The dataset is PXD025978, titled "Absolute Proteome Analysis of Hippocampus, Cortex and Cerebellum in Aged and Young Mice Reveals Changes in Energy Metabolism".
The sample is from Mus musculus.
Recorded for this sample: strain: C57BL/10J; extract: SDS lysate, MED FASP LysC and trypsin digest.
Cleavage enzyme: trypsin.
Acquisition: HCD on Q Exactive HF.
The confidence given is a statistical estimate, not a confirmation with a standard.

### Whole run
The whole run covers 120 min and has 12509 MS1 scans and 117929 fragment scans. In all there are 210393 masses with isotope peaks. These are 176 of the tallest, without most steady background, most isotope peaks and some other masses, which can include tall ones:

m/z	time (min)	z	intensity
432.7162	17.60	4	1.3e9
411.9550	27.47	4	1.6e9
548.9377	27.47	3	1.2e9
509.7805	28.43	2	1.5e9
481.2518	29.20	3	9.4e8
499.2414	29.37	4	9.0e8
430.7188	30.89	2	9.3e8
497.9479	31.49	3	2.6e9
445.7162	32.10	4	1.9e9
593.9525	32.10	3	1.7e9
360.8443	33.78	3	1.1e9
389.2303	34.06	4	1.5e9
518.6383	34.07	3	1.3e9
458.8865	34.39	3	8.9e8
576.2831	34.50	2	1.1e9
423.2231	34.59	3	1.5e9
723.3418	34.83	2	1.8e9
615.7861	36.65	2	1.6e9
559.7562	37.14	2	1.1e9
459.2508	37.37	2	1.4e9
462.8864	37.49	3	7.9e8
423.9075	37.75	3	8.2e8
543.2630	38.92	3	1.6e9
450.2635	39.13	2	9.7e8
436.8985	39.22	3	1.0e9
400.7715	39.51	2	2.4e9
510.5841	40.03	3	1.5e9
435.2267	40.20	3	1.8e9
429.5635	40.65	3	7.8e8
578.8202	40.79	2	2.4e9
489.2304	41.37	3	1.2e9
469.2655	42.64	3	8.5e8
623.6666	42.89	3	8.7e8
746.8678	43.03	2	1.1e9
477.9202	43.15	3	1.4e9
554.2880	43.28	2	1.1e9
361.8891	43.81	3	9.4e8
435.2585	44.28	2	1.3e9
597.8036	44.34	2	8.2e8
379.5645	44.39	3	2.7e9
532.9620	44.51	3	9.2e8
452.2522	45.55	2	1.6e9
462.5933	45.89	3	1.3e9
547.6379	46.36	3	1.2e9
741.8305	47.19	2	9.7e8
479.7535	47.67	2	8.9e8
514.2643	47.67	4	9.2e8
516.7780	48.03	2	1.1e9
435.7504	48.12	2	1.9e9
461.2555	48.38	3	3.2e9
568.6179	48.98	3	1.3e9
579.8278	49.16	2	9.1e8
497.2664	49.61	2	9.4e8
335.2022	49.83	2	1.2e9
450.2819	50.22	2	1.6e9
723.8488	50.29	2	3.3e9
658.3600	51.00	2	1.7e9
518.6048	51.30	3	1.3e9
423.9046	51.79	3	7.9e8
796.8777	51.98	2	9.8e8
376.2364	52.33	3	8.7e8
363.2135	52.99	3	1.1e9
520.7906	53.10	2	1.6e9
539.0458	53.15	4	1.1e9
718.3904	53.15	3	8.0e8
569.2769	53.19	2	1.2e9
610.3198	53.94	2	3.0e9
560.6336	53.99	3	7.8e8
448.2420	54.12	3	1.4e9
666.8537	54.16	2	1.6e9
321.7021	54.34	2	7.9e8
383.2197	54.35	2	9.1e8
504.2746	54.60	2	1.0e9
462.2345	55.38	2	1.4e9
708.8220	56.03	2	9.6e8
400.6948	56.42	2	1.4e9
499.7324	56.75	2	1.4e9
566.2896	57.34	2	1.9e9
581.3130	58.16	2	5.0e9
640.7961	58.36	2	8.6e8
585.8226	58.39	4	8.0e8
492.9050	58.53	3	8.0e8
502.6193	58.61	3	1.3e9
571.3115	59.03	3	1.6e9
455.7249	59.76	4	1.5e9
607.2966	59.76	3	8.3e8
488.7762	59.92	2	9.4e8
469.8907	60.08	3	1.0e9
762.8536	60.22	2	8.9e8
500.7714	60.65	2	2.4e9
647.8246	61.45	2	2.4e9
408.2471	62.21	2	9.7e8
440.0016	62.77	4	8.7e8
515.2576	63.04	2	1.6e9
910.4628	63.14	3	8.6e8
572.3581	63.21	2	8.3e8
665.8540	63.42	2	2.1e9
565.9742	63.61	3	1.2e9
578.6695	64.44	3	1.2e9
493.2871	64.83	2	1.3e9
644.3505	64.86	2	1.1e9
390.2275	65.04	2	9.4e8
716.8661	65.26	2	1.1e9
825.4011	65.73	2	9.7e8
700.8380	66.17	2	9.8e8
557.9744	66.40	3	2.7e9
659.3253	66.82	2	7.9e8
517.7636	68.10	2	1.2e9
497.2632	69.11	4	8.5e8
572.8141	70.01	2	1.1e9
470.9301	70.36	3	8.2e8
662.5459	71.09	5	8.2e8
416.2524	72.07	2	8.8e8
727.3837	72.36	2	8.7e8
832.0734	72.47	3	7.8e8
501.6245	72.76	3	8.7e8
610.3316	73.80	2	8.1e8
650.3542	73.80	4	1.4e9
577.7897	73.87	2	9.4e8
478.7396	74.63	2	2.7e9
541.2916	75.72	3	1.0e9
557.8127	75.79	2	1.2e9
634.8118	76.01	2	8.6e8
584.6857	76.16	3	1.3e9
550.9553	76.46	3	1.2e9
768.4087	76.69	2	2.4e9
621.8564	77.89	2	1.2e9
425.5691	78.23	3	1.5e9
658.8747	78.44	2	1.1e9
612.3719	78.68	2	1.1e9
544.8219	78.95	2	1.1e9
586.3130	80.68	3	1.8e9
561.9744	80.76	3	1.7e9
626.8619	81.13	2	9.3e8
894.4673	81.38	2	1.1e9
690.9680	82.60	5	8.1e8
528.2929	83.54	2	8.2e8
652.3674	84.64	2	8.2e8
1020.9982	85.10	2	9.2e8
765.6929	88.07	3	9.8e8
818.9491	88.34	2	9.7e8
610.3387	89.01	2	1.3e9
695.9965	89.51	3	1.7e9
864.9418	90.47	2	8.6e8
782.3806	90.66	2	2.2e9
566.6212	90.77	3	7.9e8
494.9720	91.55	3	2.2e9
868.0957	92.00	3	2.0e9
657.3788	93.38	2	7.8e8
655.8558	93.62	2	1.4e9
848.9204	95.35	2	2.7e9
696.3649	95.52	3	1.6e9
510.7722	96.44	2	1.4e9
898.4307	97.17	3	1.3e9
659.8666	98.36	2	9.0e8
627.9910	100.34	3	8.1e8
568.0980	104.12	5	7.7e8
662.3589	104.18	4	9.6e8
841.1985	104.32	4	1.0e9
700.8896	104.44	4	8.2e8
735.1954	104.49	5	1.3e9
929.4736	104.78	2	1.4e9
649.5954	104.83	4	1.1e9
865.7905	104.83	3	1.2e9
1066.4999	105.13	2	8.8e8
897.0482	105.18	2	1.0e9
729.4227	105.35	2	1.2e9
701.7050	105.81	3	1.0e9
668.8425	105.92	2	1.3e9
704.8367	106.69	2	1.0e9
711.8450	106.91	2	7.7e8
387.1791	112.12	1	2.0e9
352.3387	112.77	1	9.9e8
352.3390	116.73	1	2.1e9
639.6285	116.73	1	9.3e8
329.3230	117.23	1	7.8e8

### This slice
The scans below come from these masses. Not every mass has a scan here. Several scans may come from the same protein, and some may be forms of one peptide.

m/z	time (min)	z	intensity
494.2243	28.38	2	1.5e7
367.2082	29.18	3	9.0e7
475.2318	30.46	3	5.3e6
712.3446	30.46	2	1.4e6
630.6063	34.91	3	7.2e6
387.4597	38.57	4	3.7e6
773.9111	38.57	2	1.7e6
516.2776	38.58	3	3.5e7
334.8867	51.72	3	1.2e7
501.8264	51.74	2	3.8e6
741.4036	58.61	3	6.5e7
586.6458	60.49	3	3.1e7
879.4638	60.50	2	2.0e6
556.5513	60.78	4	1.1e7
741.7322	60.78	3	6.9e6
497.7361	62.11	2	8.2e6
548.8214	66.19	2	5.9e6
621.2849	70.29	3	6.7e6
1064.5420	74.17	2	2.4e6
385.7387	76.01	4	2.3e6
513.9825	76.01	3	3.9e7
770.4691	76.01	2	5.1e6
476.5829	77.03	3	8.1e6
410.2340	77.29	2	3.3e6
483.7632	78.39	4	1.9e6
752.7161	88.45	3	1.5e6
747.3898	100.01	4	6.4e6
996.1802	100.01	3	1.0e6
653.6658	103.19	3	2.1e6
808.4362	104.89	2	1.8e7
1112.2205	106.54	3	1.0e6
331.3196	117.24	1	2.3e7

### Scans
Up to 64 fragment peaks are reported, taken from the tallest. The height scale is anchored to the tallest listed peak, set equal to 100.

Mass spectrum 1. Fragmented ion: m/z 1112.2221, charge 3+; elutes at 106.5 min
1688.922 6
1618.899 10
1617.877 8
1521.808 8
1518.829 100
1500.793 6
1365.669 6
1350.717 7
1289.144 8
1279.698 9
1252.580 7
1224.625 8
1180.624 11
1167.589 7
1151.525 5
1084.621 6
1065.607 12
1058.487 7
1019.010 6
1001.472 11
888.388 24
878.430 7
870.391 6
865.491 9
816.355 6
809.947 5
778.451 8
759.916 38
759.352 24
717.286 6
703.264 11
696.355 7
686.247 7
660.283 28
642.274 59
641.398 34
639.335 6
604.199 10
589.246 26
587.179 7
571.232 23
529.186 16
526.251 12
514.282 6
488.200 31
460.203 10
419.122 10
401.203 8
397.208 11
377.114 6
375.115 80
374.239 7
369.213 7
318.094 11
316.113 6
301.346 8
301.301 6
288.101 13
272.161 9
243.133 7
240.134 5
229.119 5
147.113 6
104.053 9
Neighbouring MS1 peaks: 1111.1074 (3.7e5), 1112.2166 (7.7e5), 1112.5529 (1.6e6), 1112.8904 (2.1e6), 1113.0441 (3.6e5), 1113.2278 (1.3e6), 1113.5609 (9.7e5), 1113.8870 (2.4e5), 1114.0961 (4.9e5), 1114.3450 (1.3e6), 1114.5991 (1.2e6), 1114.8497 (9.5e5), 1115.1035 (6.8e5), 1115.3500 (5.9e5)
Assignments:
147.113 → y1 +K
589.246 → y4 +FQS[+79.9663]
660.283 → y5 +A
1617.877 → b14
571.232 → y4-18
642.274 → y5-18
1252.580 → y21-17^2+
1065.607 → b9-18
104.053 → immonium M
Best hit: ITQPIFNRLQSFATERINSLM[+15.9949]TPAFQS[+79.9663]K [25%]
From: Fibrous sheath-interacting protein 2 (Fsip2, A2ARZ3), if the peptide is right

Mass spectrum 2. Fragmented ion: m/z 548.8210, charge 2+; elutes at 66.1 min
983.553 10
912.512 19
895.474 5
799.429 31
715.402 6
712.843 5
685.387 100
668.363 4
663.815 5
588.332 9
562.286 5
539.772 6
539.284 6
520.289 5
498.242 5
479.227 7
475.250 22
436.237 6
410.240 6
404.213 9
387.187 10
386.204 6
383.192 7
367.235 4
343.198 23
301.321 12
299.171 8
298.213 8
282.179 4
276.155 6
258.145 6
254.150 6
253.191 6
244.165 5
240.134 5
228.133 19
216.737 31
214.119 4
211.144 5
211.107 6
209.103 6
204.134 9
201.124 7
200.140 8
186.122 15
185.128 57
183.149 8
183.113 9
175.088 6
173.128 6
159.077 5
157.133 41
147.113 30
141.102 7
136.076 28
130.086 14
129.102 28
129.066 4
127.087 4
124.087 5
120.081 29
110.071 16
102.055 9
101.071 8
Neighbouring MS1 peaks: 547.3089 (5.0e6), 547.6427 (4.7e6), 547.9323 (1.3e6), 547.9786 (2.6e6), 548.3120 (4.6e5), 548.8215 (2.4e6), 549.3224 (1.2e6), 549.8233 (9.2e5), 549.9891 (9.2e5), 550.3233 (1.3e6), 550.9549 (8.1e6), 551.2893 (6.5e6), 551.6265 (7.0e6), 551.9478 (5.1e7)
Assignments:
147.113 → y1 +K
276.155 → y2 +E
404.213 → y3 +Q
475.250 → y4 +A
588.332 → y5 +L
685.387 → y6 +P
343.198 → y6^2+
799.429 → y7 +N
912.512 → y8 +L
983.553 → y9 +A
185.128 → b2 +LA
298.213 → b3 +L
129.102 → y1-18
130.086 → y1-17
258.145 → y2-18
386.204 → y3-18
387.187 → y3-17
668.363 → y6-17
157.133 → a2
183.149 → internal PL-28
200.140 → internal LN-28
211.144 → internal PL
228.133 → internal LN
282.179 → internal PLA
299.171 → internal ALN
410.240 → internal PLAQ
539.284 → internal PLAQE
101.071 → immonium Q
102.055 → immonium E
Best hit: LALNPLAQEK [99%]
From: 2',5'-phosphodiesterase 12 (Pde12, Q3TIU4)

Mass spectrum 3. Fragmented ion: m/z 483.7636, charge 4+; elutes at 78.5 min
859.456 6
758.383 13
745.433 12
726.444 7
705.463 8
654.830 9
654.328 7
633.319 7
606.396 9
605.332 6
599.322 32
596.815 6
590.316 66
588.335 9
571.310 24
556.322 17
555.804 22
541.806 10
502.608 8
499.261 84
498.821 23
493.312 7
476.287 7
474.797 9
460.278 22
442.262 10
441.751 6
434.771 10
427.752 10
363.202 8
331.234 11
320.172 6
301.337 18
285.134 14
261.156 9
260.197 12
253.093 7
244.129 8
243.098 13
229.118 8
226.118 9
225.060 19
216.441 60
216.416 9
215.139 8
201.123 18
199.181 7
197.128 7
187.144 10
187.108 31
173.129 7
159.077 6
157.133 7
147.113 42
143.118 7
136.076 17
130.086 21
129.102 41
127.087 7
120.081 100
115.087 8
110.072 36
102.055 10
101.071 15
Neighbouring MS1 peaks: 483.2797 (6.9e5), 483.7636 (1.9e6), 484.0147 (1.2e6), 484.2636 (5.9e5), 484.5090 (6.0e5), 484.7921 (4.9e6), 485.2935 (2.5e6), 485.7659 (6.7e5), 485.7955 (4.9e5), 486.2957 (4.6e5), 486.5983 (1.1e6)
Assignments:
147.113 → y1 +K
260.197 → y2 +L
331.234 → y3 +A
460.278 → y4 +E
588.335 → y5 +Q
745.433 → b6
441.751 → b7^2+ +H
499.261 → b8^2+ +D
555.804 → b9^2+ +I
599.322 → b10^2+ +S
129.102 → y1-18
130.086 → y1-17
442.262 → y4-18
571.310 → y5-17
590.316 → b10-18^2+
173.129 → internal LS-28
201.123 → internal LS
229.118 → internal DI
253.093 → internal HD
101.071 → immonium Q
102.055 → immonium E
110.072 → immonium H
120.081 → immonium F
Best hit: FRLLSQHDISFQEALK [99%]
From: 2',5'-phosphodiesterase 12 (Pde12, Q3TIU4)

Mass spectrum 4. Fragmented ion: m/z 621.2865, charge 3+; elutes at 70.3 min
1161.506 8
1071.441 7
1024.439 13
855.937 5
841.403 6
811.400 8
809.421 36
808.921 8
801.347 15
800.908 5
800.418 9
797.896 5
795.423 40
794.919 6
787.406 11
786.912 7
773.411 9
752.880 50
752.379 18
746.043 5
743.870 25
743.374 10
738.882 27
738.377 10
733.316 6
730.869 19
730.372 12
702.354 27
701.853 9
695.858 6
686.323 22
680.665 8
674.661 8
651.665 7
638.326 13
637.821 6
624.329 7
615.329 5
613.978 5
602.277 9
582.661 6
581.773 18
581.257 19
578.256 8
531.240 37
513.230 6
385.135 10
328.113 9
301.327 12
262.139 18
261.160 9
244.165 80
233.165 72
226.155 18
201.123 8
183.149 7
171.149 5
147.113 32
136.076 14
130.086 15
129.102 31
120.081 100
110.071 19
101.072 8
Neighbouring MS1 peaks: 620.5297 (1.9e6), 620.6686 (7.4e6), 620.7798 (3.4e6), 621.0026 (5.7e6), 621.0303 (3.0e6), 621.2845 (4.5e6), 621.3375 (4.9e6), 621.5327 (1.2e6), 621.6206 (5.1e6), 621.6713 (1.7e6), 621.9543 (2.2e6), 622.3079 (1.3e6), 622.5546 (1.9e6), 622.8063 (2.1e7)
Assignments:
147.113 → y1 +K
262.139 → y2 +D
531.240 → y5 +PGD
602.277 → y6 +A
733.316 → y7 +M
1024.439 → y9 +YQ
1161.506 → y10 +H
581.257 → y10^2+
686.323 → y12^2+ +PI
801.347 → y14^2+ +DD
261.160 → b2 +FI
129.102 → y1-18
130.086 → y1-17
513.230 → y5-18
233.165 → a2
328.113 → internal DDP
385.135 → internal PGDD
101.072 → immonium Q
110.071 → immonium H
120.081 → immonium F
136.076 → immonium Y
Best hit: FIDDPIHYQMAPGDDK [99%]
From: Solute carrier organic anion transporter family member 1C1 (Slco1c1, Q9ERB5)

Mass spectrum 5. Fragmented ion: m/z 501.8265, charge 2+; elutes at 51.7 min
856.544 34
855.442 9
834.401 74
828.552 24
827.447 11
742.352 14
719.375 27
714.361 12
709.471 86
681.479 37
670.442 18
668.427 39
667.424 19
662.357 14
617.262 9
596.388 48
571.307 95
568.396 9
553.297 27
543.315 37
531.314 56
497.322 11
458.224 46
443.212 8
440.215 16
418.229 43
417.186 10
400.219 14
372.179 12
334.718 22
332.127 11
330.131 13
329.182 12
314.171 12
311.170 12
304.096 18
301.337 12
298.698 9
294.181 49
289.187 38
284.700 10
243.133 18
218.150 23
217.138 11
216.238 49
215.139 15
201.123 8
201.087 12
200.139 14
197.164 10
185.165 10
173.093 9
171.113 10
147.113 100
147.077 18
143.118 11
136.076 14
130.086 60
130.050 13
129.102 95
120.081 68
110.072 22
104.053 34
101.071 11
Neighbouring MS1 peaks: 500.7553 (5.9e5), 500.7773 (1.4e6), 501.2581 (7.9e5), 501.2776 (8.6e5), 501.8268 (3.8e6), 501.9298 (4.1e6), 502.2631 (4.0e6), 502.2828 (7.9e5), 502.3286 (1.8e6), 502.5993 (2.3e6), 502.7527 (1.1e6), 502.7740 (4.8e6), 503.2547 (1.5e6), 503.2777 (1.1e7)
Assignments:
147.113 → y1 +K
294.181 → y2 +F
497.322 → b4
596.388 → b5 +V
298.698 → b5^2+
709.471 → b6 +I
856.544 → b7 +F
129.102 → y1-18
130.086 → y1-17
200.139 → a2
568.396 → a5
681.479 → a6
101.071 → immonium Q
120.081 → immonium F
Best hit: VQRIVIFK [95%]
From: Heterogeneous nuclear ribonucleoprotein L-like (Hnrnpll, Q921F4)

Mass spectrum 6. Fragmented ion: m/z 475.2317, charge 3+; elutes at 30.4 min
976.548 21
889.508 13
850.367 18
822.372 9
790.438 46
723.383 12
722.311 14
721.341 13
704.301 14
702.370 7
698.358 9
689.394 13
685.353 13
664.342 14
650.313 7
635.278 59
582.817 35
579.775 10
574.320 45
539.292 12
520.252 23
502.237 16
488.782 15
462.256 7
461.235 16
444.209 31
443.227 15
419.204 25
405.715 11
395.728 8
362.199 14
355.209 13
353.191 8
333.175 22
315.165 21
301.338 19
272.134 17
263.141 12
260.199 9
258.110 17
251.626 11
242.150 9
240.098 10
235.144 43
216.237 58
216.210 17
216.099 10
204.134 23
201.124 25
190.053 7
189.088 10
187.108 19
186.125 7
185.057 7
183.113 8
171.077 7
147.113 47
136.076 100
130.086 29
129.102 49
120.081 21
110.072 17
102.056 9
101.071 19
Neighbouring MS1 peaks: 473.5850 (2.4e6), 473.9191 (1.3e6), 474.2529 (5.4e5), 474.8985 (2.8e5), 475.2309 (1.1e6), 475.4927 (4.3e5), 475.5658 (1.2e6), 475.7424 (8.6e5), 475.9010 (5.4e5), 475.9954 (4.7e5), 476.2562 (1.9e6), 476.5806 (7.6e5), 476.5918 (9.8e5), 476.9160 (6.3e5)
Assignments:
147.113 → y1 +K
204.134 → y2 +G
333.175 → y3 +E
461.235 → y4 +Q
574.320 → y5 +L
272.134 → b2 +RD
419.204 → b3 +F
520.252 → b4 +T
635.278 → b5 +D
722.311 → b6 +S
850.367 → b7 +Q
129.102 → y1-18
130.086 → y1-17
186.125 → y2-18
187.108 → y2-17
315.165 → y3-18
443.227 → y4-18
444.209 → y4-17
685.353 → y6-17
502.237 → b4-18
251.626 → b4-18^2+
704.301 → b6-18
822.372 → a7
101.071 → immonium Q
102.056 → immonium E
120.081 → immonium F
Best hit: RDFTDSQLQEGK [99%]
From: Transgelin (Tagln, P37804)

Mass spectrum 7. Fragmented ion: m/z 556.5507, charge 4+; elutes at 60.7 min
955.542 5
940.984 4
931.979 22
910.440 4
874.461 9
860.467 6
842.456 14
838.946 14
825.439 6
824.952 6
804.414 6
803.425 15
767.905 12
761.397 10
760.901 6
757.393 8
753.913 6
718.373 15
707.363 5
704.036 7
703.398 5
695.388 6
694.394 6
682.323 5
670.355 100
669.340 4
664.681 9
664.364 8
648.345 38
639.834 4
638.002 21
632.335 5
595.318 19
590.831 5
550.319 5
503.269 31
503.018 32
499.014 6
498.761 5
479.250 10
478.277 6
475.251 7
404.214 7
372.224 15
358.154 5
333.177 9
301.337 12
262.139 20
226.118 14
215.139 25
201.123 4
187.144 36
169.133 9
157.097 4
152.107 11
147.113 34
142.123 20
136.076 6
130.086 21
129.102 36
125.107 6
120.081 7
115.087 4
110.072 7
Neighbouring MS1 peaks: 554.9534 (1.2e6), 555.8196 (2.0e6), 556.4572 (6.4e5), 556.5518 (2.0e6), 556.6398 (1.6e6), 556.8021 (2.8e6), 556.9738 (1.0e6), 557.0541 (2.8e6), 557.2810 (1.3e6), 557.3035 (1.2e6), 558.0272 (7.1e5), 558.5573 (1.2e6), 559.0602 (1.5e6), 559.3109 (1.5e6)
Assignments:
147.113 → y1 +K
262.139 → y2 +N[+0.9840]
333.177 → y3 +A
404.214 → y4 +A
475.251 → y5 +A
550.319 → y11^2+
664.364 → y13^2+ +LD
595.318 → y17^3+
638.002 → y18^3+ +Q
670.355 → y19^3+ +P
503.018 → y19^4+
704.036 → y20^3+ +T
215.139 → b2 +LT
825.439 → b15^2+
129.102 → y1-18
130.086 → y1-17
187.144 → a2
226.118 → internal PQ
682.323 → internal PQGQRD
503.269 → y19^4+ isotope
Best hit: LTPQGQRDLDRIAGQVAAAN[+0.9840]K [99%]
From: Small ribosomal subunit protein eS19 (Rps19, Q9CZX8)

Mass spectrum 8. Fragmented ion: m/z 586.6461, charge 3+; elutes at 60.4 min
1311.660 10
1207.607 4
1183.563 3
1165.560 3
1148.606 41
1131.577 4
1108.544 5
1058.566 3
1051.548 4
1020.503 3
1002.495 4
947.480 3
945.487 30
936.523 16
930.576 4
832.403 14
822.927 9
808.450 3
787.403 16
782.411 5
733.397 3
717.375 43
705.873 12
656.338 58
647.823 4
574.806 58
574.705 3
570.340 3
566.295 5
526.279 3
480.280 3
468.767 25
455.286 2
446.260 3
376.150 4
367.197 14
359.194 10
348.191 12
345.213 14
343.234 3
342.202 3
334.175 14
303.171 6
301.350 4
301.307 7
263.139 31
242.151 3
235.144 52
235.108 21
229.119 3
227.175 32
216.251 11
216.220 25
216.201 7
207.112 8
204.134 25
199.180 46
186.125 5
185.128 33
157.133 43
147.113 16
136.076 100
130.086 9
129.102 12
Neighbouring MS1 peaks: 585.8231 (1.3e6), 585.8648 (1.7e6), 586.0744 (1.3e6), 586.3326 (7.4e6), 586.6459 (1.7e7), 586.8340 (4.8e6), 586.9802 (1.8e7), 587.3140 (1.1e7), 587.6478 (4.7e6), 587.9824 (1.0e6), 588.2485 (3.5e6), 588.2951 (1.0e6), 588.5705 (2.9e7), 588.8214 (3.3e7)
Assignments:
147.113 → y1 +K
204.134 → y2 +G
367.197 → y3 +Y
480.280 → y4 +L
936.523 → y8
468.767 → y8^2+
1051.548 → y9 +D
526.279 → y9^2+
1148.606 → y10 +P
574.806 → y10^2+
1311.660 → y11 +Y
656.338 → y11^2+
705.873 → y12^2+ +V
787.403 → y13^2+ +Y
822.927 → y14^2+ +A
185.128 → b2 +IA
348.191 → b3 +Y
1207.607 → b10
129.102 → y1-18
130.086 → y1-17
186.125 → y2-18
1131.577 → y10-17
566.295 → y10-17^2+
647.823 → y11-17^2+
157.133 → a2
207.112 → internal AY-28
235.108 → internal AY
235.144 → internal YV-28
263.139 → internal YV
334.175 → internal AYV
376.150 → internal YPD
136.076 → immonium Y
Best hit: IAYVYPDQRTALYGK [99%]
From: Histone-lysine N-methyltransferase SETD7 (Setd7, Q8VHL1)
Probably co-isolated: LLLDPSSTPTK/2 at m/z 586.33, with b2 227.175, y3 345.213, y4 446.260, b4 455.286, y7 717.375, y8 832.403, y9 945.487, y10 1058.566

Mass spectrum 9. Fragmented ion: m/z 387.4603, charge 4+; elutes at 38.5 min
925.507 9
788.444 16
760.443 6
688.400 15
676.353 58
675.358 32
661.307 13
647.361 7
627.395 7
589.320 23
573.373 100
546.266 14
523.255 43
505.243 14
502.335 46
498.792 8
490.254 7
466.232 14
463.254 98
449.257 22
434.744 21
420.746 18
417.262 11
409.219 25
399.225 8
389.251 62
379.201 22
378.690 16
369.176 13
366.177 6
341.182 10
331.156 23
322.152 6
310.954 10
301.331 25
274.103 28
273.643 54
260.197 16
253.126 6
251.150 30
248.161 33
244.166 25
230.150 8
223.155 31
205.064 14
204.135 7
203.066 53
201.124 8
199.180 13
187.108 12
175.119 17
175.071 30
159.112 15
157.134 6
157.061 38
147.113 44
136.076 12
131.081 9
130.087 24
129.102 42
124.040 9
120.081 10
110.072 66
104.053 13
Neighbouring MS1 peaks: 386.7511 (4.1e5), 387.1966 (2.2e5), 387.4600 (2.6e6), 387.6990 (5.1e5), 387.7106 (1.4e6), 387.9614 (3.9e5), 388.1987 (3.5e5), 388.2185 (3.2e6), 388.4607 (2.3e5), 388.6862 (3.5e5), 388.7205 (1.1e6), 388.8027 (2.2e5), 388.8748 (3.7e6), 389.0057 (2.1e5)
Assignments:
147.113 → y1 +K
248.161 → y2 +T
379.201 → y3 +M
466.232 → y4 +S
523.255 → y5 +G
251.150 → b2 +HL
399.225 → b7^2+
434.744 → b8^2+ +A
925.507 → b9 +G
463.254 → b9^2+
129.102 → y1-18
130.087 → y1-17
230.150 → y2-18
505.243 → y5-18
253.126 → y5-18^2+
223.155 → a2
104.053 → immonium M
110.072 → immonium H
136.076 → immonium Y
Best hit: HLYLRGGAGVGSMTK [99%]
From: Small ribosomal subunit protein eS19 (Rps19, Q9CZX8)
Probably co-isolated: SDALTLR/2 at m/z 388.22, with y1 175.119, b2 203.066, b3 274.103, y3 389.251, y4 502.335, y5 573.373, y6 688.400

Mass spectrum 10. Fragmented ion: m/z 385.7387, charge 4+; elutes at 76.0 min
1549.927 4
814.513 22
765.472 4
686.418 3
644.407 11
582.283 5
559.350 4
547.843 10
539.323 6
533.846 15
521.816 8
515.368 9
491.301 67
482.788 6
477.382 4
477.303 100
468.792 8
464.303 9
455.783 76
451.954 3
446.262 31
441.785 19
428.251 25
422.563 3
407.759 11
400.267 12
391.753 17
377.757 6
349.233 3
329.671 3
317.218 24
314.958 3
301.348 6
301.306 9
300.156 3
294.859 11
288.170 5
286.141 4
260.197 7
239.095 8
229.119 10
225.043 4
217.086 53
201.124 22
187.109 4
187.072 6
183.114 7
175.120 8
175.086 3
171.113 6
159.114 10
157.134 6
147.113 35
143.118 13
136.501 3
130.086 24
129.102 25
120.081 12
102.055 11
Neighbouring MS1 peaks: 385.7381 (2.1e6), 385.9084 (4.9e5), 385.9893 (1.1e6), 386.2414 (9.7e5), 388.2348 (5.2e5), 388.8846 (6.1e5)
Assignments:
147.113 → y1 +K
260.197 → y2 +L
317.218 → y3 +G
159.114 → y3^2+
446.262 → y4 +E
559.350 → y5 +L
451.954 → y12^3+
187.109 → b2 +SV
391.753 → b7^2+
455.783 → b8^2+ +Q
491.301 → b9^2+ +A
547.843 → b10^2+ +L
129.102 → y1-18
130.086 → y1-17
428.251 → y4-18
765.472 → b7-17
482.788 → b9-17^2+
143.118 → internal VA-28
171.113 → internal VA
187.072 → internal EG
300.156 → internal LEG
102.055 → immonium E
Best hit: SVARRVLQALEGLK [99%]
From: Small ribosomal subunit protein eS19 (Rps19, Q9CZX8)

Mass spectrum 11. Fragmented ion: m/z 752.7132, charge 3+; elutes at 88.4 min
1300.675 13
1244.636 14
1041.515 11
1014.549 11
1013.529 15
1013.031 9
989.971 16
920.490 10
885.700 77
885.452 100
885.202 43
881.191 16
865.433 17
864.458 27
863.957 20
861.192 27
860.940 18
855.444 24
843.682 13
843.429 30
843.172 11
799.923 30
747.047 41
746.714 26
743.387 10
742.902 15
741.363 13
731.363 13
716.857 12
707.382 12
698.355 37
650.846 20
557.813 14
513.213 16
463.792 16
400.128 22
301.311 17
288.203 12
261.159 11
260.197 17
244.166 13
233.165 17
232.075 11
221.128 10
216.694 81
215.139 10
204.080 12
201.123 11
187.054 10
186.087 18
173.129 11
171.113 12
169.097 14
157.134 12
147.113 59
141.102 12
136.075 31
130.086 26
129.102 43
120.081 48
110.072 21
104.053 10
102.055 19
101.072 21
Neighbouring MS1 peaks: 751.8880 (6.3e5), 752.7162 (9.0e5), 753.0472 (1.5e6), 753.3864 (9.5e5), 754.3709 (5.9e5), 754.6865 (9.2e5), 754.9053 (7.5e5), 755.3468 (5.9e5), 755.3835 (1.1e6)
Assignments:
147.113 → y1 +K
260.197 → y2 +L
557.813 → y10^2+
1300.675 → y12 +AD
650.846 → y12^2+
707.382 → y13^2+ +I
742.902 → y14^2+ +A
799.923 → y15^2+ +N
863.957 → y16^2+ +Q
920.490 → y17^2+ +L
1013.031 → y19^2+ +AN
232.075 → b2 +QC
129.102 → y1-18
130.086 → y1-17
855.444 → y16-17^2+
400.128 → b4-17
513.213 → b5-17
989.971 → b19-18^2+
101.072 → a1
204.080 → a2
746.714 → prec-18^3+
747.047 → prec-17^3+
102.055 → immonium E
864.458 → y16^2+ isotope
1013.529 → y19^2+ isotope
Best hit: QCANLQNAIADAEQRGELALK [90%]
From: Keratin, type II cytoskeletal 5 (KRT5, P13647, Homo sapiens) (or a close relative), a common contaminant

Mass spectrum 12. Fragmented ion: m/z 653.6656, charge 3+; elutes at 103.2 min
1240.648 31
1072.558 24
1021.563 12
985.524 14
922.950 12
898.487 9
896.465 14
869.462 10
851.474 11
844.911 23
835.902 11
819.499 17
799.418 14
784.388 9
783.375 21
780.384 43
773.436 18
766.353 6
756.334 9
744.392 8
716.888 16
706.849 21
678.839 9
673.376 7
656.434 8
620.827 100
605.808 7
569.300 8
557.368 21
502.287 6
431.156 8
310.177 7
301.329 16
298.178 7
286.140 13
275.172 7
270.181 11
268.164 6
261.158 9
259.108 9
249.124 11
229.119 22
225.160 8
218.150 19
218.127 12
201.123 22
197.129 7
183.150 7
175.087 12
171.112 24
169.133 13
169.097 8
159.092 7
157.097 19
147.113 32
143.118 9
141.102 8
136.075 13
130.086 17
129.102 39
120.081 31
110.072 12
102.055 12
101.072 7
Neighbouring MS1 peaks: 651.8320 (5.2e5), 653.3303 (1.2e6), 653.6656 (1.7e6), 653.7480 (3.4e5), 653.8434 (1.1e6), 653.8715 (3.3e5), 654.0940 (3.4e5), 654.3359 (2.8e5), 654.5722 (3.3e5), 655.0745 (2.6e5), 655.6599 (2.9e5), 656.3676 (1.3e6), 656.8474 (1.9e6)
Assignments:
147.113 → y1 +K
310.177 → y2 +Y
799.418 → y5 +FRW
898.487 → y6 +V
985.524 → y7 +S
1072.558 → y8 +S
1240.648 → y10 +PA
620.827 → y10^2+
706.849 → y12^2+ +GD
780.384 → y13^2+ +F
844.911 → y14^2+ +E
922.950 → y16^2+ +GV
171.112 → b2 +LG
270.181 → b3 +V
129.102 → y1-18
130.086 → y1-17
835.902 → y14-18^2+
143.118 → a2
141.102 → internal PA-28
157.097 → internal GV
169.097 → internal PA
201.123 → internal VE-28
229.119 → internal VE
286.140 → internal GVE
102.055 → immonium E
120.081 → immonium F
136.075 → immonium Y
159.092 → immonium W
Best hit: LGVEFGDPASSVFRWYK picked at isotope +1 [99%]
From: 2',5'-phosphodiesterase 12 (Pde12, Q3TIU4)

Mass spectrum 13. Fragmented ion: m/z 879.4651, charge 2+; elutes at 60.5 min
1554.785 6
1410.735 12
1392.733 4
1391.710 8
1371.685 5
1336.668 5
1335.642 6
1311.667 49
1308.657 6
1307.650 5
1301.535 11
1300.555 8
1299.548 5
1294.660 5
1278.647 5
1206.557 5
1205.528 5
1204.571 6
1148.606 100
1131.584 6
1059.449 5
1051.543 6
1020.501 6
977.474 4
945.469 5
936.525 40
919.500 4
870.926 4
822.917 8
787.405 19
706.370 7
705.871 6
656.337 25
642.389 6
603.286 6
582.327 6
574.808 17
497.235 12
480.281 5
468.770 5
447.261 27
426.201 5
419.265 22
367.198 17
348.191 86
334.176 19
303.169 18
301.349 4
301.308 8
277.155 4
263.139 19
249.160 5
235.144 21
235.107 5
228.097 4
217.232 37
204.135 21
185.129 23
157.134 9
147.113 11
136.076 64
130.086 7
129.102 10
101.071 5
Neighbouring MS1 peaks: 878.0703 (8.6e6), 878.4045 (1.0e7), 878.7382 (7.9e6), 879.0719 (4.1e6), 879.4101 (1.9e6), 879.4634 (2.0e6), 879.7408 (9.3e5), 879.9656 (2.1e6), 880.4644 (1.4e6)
Same neutral mass as scan 8, at another charge and at about the same time. Shared peaks include that scan's y9, y10, y10^2+, y11, y11^2+, y12^2+, y13^2+ and y14^2+.
Assignments:
147.113 → y1 +K
204.135 → y2 +G
367.198 → y3 +Y
480.281 → y4 +L
936.525 → y8
468.770 → y8^2+
1051.543 → y9 +D
1148.606 → y10 +P
574.808 → y10^2+
1311.667 → y11 +Y
656.337 → y11^2+
1410.735 → y12 +V
705.871 → y12^2+
787.405 → y13^2+ +Y
822.917 → y14^2+ +A
185.129 → b2 +IA
348.191 → b3 +Y
447.261 → b4 +V
1278.647 → b11
1554.785 → b13 +LY
129.102 → y1-18
130.086 → y1-17
919.500 → y8-17
1131.584 → y10-17
1392.733 → y12-18
157.134 → a2
419.265 → a4
235.107 → internal AY
235.144 → internal YV-28
249.160 → internal LY-28
263.139 → internal YV
277.155 → internal LY
334.176 → internal AYV
426.201 → internal YVY
497.235 → internal AYVY
101.071 → immonium Q
136.076 → immonium Y
706.370 → y12^2+ isotope
Best hit: IAYVYPDQRTALYGK [99%]
From: Histone-lysine N-methyltransferase SETD7 (Setd7, Q8VHL1)

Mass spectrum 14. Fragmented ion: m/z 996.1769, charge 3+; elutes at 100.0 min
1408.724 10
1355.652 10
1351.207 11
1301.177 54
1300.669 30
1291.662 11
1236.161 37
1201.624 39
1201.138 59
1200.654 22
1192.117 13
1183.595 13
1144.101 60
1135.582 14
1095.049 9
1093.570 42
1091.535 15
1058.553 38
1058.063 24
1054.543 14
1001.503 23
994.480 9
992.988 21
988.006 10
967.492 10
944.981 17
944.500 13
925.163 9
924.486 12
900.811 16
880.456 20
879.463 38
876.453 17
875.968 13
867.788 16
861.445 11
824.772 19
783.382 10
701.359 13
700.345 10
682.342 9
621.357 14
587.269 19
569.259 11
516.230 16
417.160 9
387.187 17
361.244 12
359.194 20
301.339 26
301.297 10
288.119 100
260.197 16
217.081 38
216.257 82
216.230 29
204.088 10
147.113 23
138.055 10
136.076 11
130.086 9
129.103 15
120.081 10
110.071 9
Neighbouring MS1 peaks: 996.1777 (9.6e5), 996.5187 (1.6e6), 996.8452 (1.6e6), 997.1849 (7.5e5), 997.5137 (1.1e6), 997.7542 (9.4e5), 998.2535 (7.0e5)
Assignments:
147.113 → y1 +K
260.197 → y2 +L
361.244 → y3 +T
621.357 → y5 +PY
879.463 → y8 +GSN
994.480 → y9 +N[+0.9840]
1091.535 → y10 +P
875.968 → y15^2+
944.500 → y16^2+ +H
1001.503 → y17^2+ +N
1058.063 → y18^2+ +L
1093.570 → y19^2+ +A
1144.101 → y20^2+ +T
1200.654 → y21^2+ +L
1236.161 → y22^2+ +A
1300.669 → y23^2+ +E
217.081 → b2 +TD
288.119 → b3 +A
387.187 → b4 +V
516.230 → b5 +E
587.269 → b6 +A
700.345 → b7 +L
1054.543 → b19^2+
1183.595 → b22^2+ +GSN
129.103 → y1-18
130.086 → y1-17
359.194 → y6-18^2+
861.445 → y8-18
992.988 → y17-17^2+
1135.582 → y20-17^2+
1192.117 → y21-17^2+
1291.662 → y23-18^2+
569.259 → b6-18
682.342 → b7-18
783.382 → b8-18
967.492 → b10-18
988.006 → b18-18^2+
1355.652 → b25-17^2+
110.071 → immonium H
136.076 → immonium Y
1301.177 → y23^2+ isotope
Best hit: TDAVEALTALNHYQIRVPN[+0.9840]GSNPYTLK [99%]
From: Heterogeneous nuclear ribonucleoprotein L-like (Hnrnpll, Q921F4)

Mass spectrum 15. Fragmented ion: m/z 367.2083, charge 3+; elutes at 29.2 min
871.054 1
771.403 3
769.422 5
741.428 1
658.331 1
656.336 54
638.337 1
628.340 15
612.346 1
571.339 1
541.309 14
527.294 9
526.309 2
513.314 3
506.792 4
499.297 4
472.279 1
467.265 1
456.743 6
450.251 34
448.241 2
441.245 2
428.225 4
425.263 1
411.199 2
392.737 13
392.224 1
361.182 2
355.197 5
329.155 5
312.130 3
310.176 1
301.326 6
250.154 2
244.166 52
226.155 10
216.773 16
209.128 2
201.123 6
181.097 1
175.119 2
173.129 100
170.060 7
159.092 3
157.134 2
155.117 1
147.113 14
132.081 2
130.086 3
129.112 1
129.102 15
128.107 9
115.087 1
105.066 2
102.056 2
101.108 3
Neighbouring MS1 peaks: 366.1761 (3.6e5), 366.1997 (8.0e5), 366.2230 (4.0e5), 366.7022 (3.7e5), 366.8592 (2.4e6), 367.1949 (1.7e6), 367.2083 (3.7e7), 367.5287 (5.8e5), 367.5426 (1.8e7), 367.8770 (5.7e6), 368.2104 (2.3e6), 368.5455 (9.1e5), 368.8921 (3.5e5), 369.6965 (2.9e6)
Assignments:
147.113 → y1 +K
244.166 → y2 +P
450.251 → y9^2+
506.792 → y10^2+ +L
201.123 → b2 +SL
656.336 → b7
769.422 → b8 +L
129.102 → y1-18
130.086 → y1-17
226.155 → y2-18
441.245 → y9-18^2+
173.129 → a2
628.340 → a7
741.428 → a8
355.197 → internal GLSP
101.108 → immonium K
Best hit: SLANNVGLSPK [60%]
From: Fibrous sheath-interacting protein 2 (Fsip2, A2ARZ3), if the peptide is right

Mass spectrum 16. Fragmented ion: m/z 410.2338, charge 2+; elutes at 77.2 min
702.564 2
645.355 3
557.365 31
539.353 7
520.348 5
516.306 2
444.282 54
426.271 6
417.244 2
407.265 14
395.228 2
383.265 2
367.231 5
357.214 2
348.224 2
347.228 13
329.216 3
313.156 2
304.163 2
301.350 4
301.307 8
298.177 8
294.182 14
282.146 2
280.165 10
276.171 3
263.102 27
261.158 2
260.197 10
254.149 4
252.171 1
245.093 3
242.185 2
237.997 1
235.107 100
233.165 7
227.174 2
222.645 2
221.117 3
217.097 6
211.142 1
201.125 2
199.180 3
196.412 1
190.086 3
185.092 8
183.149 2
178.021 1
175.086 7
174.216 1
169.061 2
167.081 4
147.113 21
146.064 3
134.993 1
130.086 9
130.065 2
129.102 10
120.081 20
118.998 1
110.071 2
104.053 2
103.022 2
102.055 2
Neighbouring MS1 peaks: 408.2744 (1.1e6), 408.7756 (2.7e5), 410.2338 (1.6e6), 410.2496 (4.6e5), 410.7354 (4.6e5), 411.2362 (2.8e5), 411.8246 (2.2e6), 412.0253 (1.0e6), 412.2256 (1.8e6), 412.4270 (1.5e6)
Assignments:
147.113 → y1 +K
260.197 → y2 +L
347.228 → y3 +S
444.282 → y4 +P
222.645 → y4^2+
557.365 → y5 +L
263.102 → b2 +DF
129.102 → y1-18
130.086 → y1-17
242.185 → y2-18
329.216 → y3-18
426.271 → y4-18
539.353 → y5-18
245.093 → b2-18
235.107 → a2
167.081 → internal PS-18
183.149 → internal LP-28
185.092 → internal PS
201.125 → internal SL
211.142 → internal LP
233.165 → internal FL-28
261.158 → internal FL
280.165 → internal LPS-18
298.177 → internal LPS
120.081 → immonium F
Best hit: DFLPSLK [99%]
From: Solute carrier organic anion transporter family member 1C1 (Slco1c1, Q9ERB5)

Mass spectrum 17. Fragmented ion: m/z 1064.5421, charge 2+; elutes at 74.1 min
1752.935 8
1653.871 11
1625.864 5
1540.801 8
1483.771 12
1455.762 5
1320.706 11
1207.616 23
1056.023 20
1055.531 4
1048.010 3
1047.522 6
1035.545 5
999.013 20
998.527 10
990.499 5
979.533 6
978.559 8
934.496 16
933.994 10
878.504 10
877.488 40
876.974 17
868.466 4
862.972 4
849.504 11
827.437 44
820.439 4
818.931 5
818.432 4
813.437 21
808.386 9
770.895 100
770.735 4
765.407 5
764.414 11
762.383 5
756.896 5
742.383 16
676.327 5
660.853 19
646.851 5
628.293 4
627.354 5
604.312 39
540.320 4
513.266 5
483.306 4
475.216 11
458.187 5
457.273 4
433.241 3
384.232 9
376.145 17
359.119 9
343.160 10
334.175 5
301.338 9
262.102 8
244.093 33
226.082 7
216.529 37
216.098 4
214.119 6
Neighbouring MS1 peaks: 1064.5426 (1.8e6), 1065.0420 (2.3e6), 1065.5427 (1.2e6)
Assignments: none
Best hit: none found

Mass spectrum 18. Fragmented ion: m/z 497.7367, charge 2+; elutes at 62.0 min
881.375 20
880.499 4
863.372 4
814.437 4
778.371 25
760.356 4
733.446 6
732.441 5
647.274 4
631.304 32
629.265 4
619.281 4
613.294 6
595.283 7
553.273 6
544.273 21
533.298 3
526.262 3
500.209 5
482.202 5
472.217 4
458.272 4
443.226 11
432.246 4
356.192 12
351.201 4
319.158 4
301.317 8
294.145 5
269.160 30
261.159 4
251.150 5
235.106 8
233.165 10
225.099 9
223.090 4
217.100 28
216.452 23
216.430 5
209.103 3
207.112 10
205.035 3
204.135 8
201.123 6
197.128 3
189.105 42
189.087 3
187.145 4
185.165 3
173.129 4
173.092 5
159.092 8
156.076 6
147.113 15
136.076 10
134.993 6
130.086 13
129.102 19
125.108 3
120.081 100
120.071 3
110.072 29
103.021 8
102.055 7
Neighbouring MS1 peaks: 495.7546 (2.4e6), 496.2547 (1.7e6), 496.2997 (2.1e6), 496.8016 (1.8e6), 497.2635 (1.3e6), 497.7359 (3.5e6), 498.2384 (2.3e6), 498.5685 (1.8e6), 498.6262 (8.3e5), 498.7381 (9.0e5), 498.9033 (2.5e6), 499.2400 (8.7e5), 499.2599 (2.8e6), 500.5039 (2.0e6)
Assignments:
269.160 → y2 +HL
356.192 → y3 +S
443.226 → y4 +S
544.273 → y5 +T
631.304 → y6 +S
778.371 → y7 +F
881.375 → y8 +C
217.100 → b2 +LC
863.372 → b8
251.150 → y2-18
526.262 → y5-18
613.294 → y6-18
760.356 → y7-18
189.105 → a2
189.087 → internal ST
207.112 → internal FS-28
225.099 → internal SH
235.106 → internal FS
110.072 → immonium H
120.081 → immonium F
Best hit: LCFSTSSHL [99%]
From: Heterogeneous nuclear ribonucleoprotein L-like (Hnrnpll, Q921F4)

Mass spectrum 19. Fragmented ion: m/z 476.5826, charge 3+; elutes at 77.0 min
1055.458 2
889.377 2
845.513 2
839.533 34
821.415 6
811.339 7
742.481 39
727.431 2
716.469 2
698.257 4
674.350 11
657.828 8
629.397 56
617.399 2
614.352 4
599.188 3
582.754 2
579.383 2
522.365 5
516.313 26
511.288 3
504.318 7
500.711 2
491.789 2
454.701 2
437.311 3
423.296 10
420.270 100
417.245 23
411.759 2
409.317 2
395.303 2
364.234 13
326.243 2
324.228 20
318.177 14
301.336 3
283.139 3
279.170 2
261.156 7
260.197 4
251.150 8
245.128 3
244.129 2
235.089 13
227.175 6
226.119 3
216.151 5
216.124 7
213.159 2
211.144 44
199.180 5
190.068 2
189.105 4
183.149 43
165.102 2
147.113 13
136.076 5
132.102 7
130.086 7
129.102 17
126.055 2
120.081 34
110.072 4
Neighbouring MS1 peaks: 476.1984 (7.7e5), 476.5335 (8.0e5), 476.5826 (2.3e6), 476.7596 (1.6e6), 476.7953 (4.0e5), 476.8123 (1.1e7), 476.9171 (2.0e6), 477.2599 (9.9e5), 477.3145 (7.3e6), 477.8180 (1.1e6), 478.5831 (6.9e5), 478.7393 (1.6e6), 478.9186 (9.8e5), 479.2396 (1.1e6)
Assignments:
147.113 → y1 +K
260.197 → y2 +I
504.318 → y4 +PF
617.399 → y5 +L
716.469 → y6 +V
845.513 → y7 +E
491.789 → y8^2+ +H
657.828 → y11^2+ +CND
811.339 → b7
129.102 → y1-18
130.086 → y1-17
189.105 → a2
110.072 → immonium H
120.081 → immonium F
Best hit: LCNDHEVLPFIK [90%]
From: Heterogeneous nuclear ribonucleoprotein L-like (Hnrnpll, Q921F4)
Probably co-isolated: IPLLVVGNK/2 at m/z 476.81, with b2 211.144, y2 261.156, y3 318.177, b3 324.228, y4 417.245, b4 437.311, y5 516.313, y6 629.397, y7 742.481, y8 839.533

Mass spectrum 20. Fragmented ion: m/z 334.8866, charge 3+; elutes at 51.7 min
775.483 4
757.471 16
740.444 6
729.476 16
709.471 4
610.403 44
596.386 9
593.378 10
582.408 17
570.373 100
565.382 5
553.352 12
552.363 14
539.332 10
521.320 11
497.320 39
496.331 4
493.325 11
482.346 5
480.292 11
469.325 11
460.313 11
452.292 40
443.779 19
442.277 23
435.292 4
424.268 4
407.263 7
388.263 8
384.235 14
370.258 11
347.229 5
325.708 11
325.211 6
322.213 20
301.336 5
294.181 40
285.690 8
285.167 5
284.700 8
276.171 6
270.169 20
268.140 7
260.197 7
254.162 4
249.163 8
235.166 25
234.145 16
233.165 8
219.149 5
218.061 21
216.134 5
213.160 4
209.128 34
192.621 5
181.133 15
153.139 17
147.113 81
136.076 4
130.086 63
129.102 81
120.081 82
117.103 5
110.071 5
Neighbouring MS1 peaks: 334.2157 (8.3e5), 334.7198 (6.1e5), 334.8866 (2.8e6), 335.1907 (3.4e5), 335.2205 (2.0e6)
Same neutral mass as scan 5, at another charge and at about the same time. Recurring here: scan 5's b4, b5, b6, y1 and y2.
Assignments:
147.113 → y1 +K
294.181 → y2 +F
407.263 → y3 +I
388.263 → y6^2+ +RIV
452.292 → y7^2+ +Q
384.235 → b3 +VQR
192.621 → b3^2+
497.320 → b4 +I
249.163 → b4^2+
596.386 → b5 +V
709.471 → b6 +I
129.102 → y1-18
130.086 → y1-17
276.171 → y2-18
443.779 → y7-17^2+
480.292 → b4-17
469.325 → a4
482.346 → internal RIVI
120.081 → immonium F
Best hit: VQRIVIFK [99%]
From: Heterogeneous nuclear ribonucleoprotein L-like (Hnrnpll, Q921F4)

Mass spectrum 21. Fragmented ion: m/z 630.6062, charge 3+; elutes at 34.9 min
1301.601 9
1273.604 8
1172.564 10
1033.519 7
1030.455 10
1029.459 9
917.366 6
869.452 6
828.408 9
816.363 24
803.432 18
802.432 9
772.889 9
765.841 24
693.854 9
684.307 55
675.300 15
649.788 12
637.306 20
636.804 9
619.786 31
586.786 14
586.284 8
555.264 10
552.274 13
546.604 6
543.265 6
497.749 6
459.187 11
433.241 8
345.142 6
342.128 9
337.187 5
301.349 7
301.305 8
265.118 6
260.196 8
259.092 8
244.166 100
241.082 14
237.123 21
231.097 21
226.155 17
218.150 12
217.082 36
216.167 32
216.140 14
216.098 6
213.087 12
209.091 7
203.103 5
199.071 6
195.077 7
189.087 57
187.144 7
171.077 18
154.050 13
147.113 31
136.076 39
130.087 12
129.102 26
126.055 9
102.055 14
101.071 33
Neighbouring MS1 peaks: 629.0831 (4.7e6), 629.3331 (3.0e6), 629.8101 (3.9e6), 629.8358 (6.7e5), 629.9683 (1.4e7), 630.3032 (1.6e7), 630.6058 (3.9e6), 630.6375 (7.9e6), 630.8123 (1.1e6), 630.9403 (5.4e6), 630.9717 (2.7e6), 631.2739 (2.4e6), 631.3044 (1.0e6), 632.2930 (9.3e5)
Assignments:
147.113 → y1 +K
218.150 → y2 +A
433.241 → y4 +SQ
497.749 → y8^2+
555.264 → y9^2+ +D
619.786 → y10^2+ +E
684.307 → y11^2+ +E
765.841 → y12^2+ +Y
816.363 → y13^2+ +T
259.092 → b2 +EE
129.102 → y1-18
130.087 → y1-17
675.300 → y11-18^2+
241.082 → b2-18
342.128 → b3-18
102.055 → a1
231.097 → a2
345.142 → internal ESQ
101.071 → immonium Q
136.076 → immonium Y
Best hit: EETYEEDREFESQAK [99%]
From: Heterogeneous nuclear ribonucleoprotein L-like (Hnrnpll, Q921F4)

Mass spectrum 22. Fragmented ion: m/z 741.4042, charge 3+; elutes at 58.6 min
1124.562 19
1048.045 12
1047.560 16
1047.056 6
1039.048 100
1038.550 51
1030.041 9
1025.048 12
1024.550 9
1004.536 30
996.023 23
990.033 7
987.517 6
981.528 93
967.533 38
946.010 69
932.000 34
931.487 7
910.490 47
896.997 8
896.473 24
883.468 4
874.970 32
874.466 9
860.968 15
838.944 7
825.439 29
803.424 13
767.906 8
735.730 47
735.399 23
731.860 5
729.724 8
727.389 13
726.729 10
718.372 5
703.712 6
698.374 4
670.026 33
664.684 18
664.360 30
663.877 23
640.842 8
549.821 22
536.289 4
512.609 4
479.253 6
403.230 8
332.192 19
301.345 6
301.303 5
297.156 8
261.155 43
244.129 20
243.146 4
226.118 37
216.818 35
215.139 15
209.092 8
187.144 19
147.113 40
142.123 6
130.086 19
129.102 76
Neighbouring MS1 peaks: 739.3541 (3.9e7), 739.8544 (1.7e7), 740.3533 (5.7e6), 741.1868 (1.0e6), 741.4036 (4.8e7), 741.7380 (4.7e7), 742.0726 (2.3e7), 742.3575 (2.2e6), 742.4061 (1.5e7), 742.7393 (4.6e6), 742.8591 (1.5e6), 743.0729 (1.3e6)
Relative to scan 7, the neutral mass is about 0.98 Da lighter. The peaks in common include that scan's b2, b15^2+ and y1. Moved by the same mass, divided by the ion's charge: scan 7's y2 to 261.155, y3 to 332.192, y4 to 403.230, y11^2+ to 549.821, y13^2+ to 663.877.
Assignments:
147.113 → y1 +K
261.155 → y2 +N
332.192 → y3 +A
403.230 → y4 +A
549.821 → y11^2+
663.877 → y13^2+ +LD
1004.536 → y19^2+
670.026 → y19^3+
703.712 → y20^3+ +T
215.139 → b2 +LT
1124.562 → b10
640.842 → b11^2+ +R
825.439 → b15^2+
874.970 → b16^2+ +V
910.490 → b17^2+ +A
946.010 → b18^2+ +A
981.528 → b19^2+ +A
1038.550 → b20^2+ +N
129.102 → y1-18
130.086 → y1-17
243.146 → y2-18
244.129 → y2-17
883.468 → y17-17^2+
996.023 → y19-17^2+
1030.041 → b20-17^2+
187.144 → a2
735.399 → prec-18^3+
735.730 → prec-17^3+
226.118 → internal PQ
1039.048 → b20^2+ isotope
Best hit: LTPQGQRDLDRIAGQVAAANK [99%]
From: Small ribosomal subunit protein eS19 (Rps19, Q9CZX8)

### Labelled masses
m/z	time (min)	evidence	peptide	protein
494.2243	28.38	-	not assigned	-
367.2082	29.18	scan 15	SLANNVGLSPK (uncertain)	Fsip2, if the peptide is right
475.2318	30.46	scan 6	RDFTDSQLQEGK	Tagln
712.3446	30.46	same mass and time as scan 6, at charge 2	RDFTDSQLQEGK	Tagln
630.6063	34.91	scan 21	EETYEEDREFESQAK	Hnrnpll
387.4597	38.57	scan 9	HLYLRGGAGVGSMTK	Rps19
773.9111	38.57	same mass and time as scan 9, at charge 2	HLYLRGGAGVGSMTK	Rps19
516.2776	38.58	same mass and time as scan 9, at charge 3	HLYLRGGAGVGSMTK	Rps19
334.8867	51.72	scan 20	VQRIVIFK	Hnrnpll
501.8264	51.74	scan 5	VQRIVIFK	Hnrnpll
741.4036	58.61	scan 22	LTPQGQRDLDRIAGQVAAANK	Rps19
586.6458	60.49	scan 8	IAYVYPDQRTALYGK	Setd7
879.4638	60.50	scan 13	IAYVYPDQRTALYGK	Setd7
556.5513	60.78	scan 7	LTPQGQRDLDRIAGQVAAAN[+0.9840]K	Rps19
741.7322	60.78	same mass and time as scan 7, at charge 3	LTPQGQRDLDRIAGQVAAAN[+0.9840]K	Rps19
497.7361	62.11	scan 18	LCFSTSSHL	Hnrnpll
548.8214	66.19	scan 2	LALNPLAQEK	Pde12
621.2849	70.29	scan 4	FIDDPIHYQMAPGDDK	Slco1c1
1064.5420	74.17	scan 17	not assigned	-
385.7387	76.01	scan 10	SVARRVLQALEGLK	Rps19
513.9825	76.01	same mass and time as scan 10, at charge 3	SVARRVLQALEGLK	Rps19
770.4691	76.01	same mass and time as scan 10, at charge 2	SVARRVLQALEGLK	Rps19
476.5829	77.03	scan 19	LCNDHEVLPFIK	Hnrnpll
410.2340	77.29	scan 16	DFLPSLK	Slco1c1
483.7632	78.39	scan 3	FRLLSQHDISFQEALK	Pde12
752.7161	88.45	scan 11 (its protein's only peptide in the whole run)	QCANLQNAIADAEQRGELALK	KRT5 of Homo sapiens (or a close relative), a contaminant (rests on one peptide)
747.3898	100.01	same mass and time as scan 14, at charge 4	TDAVEALTALNHYQIRVPN[+0.9840]GSNPYTLK	Hnrnpll
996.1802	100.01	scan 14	TDAVEALTALNHYQIRVPN[+0.9840]GSNPYTLK	Hnrnpll
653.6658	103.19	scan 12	LGVEFGDPASSVFRWYK picked at isotope +1	Pde12
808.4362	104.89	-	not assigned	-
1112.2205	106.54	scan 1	ITQPIFNRLQSFATERINSLM[+15.9949]TPAFQS[+79.9663]K (only a guess)	Fsip2, if the peptide is right
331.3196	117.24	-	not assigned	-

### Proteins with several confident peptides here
- Scans 2, 3 and 12: 3 peptides of 2',5'-phosphodiesterase 12 (Pde12, Q3TIU4). These scans cover residues 182-198, 390-405 and 417-426 of its 608 residues.
- Scans 4 and 16: 2 peptides of Solute carrier organic anion transporter family member 1C1 (Slco1c1, Q9ERB5). These scans cover residues 320-335 and 344-350 of its 715 residues.
- Scans 5, 14, 18, 19, 20 and 21: 5 peptides of Heterogeneous nuclear ribonucleoprotein L-like (Hnrnpll, Q921F4). These scans cover residues 11-25, 244-251, 522-533 and 556-591 of its 591 residues.
- Scans 7, 9, 10 and 22: 3 peptides of Small ribosomal subunit protein eS19 (Rps19, Q9CZX8). These scans cover residues 63-77, 98-111 and 123-143 of its 145 residues.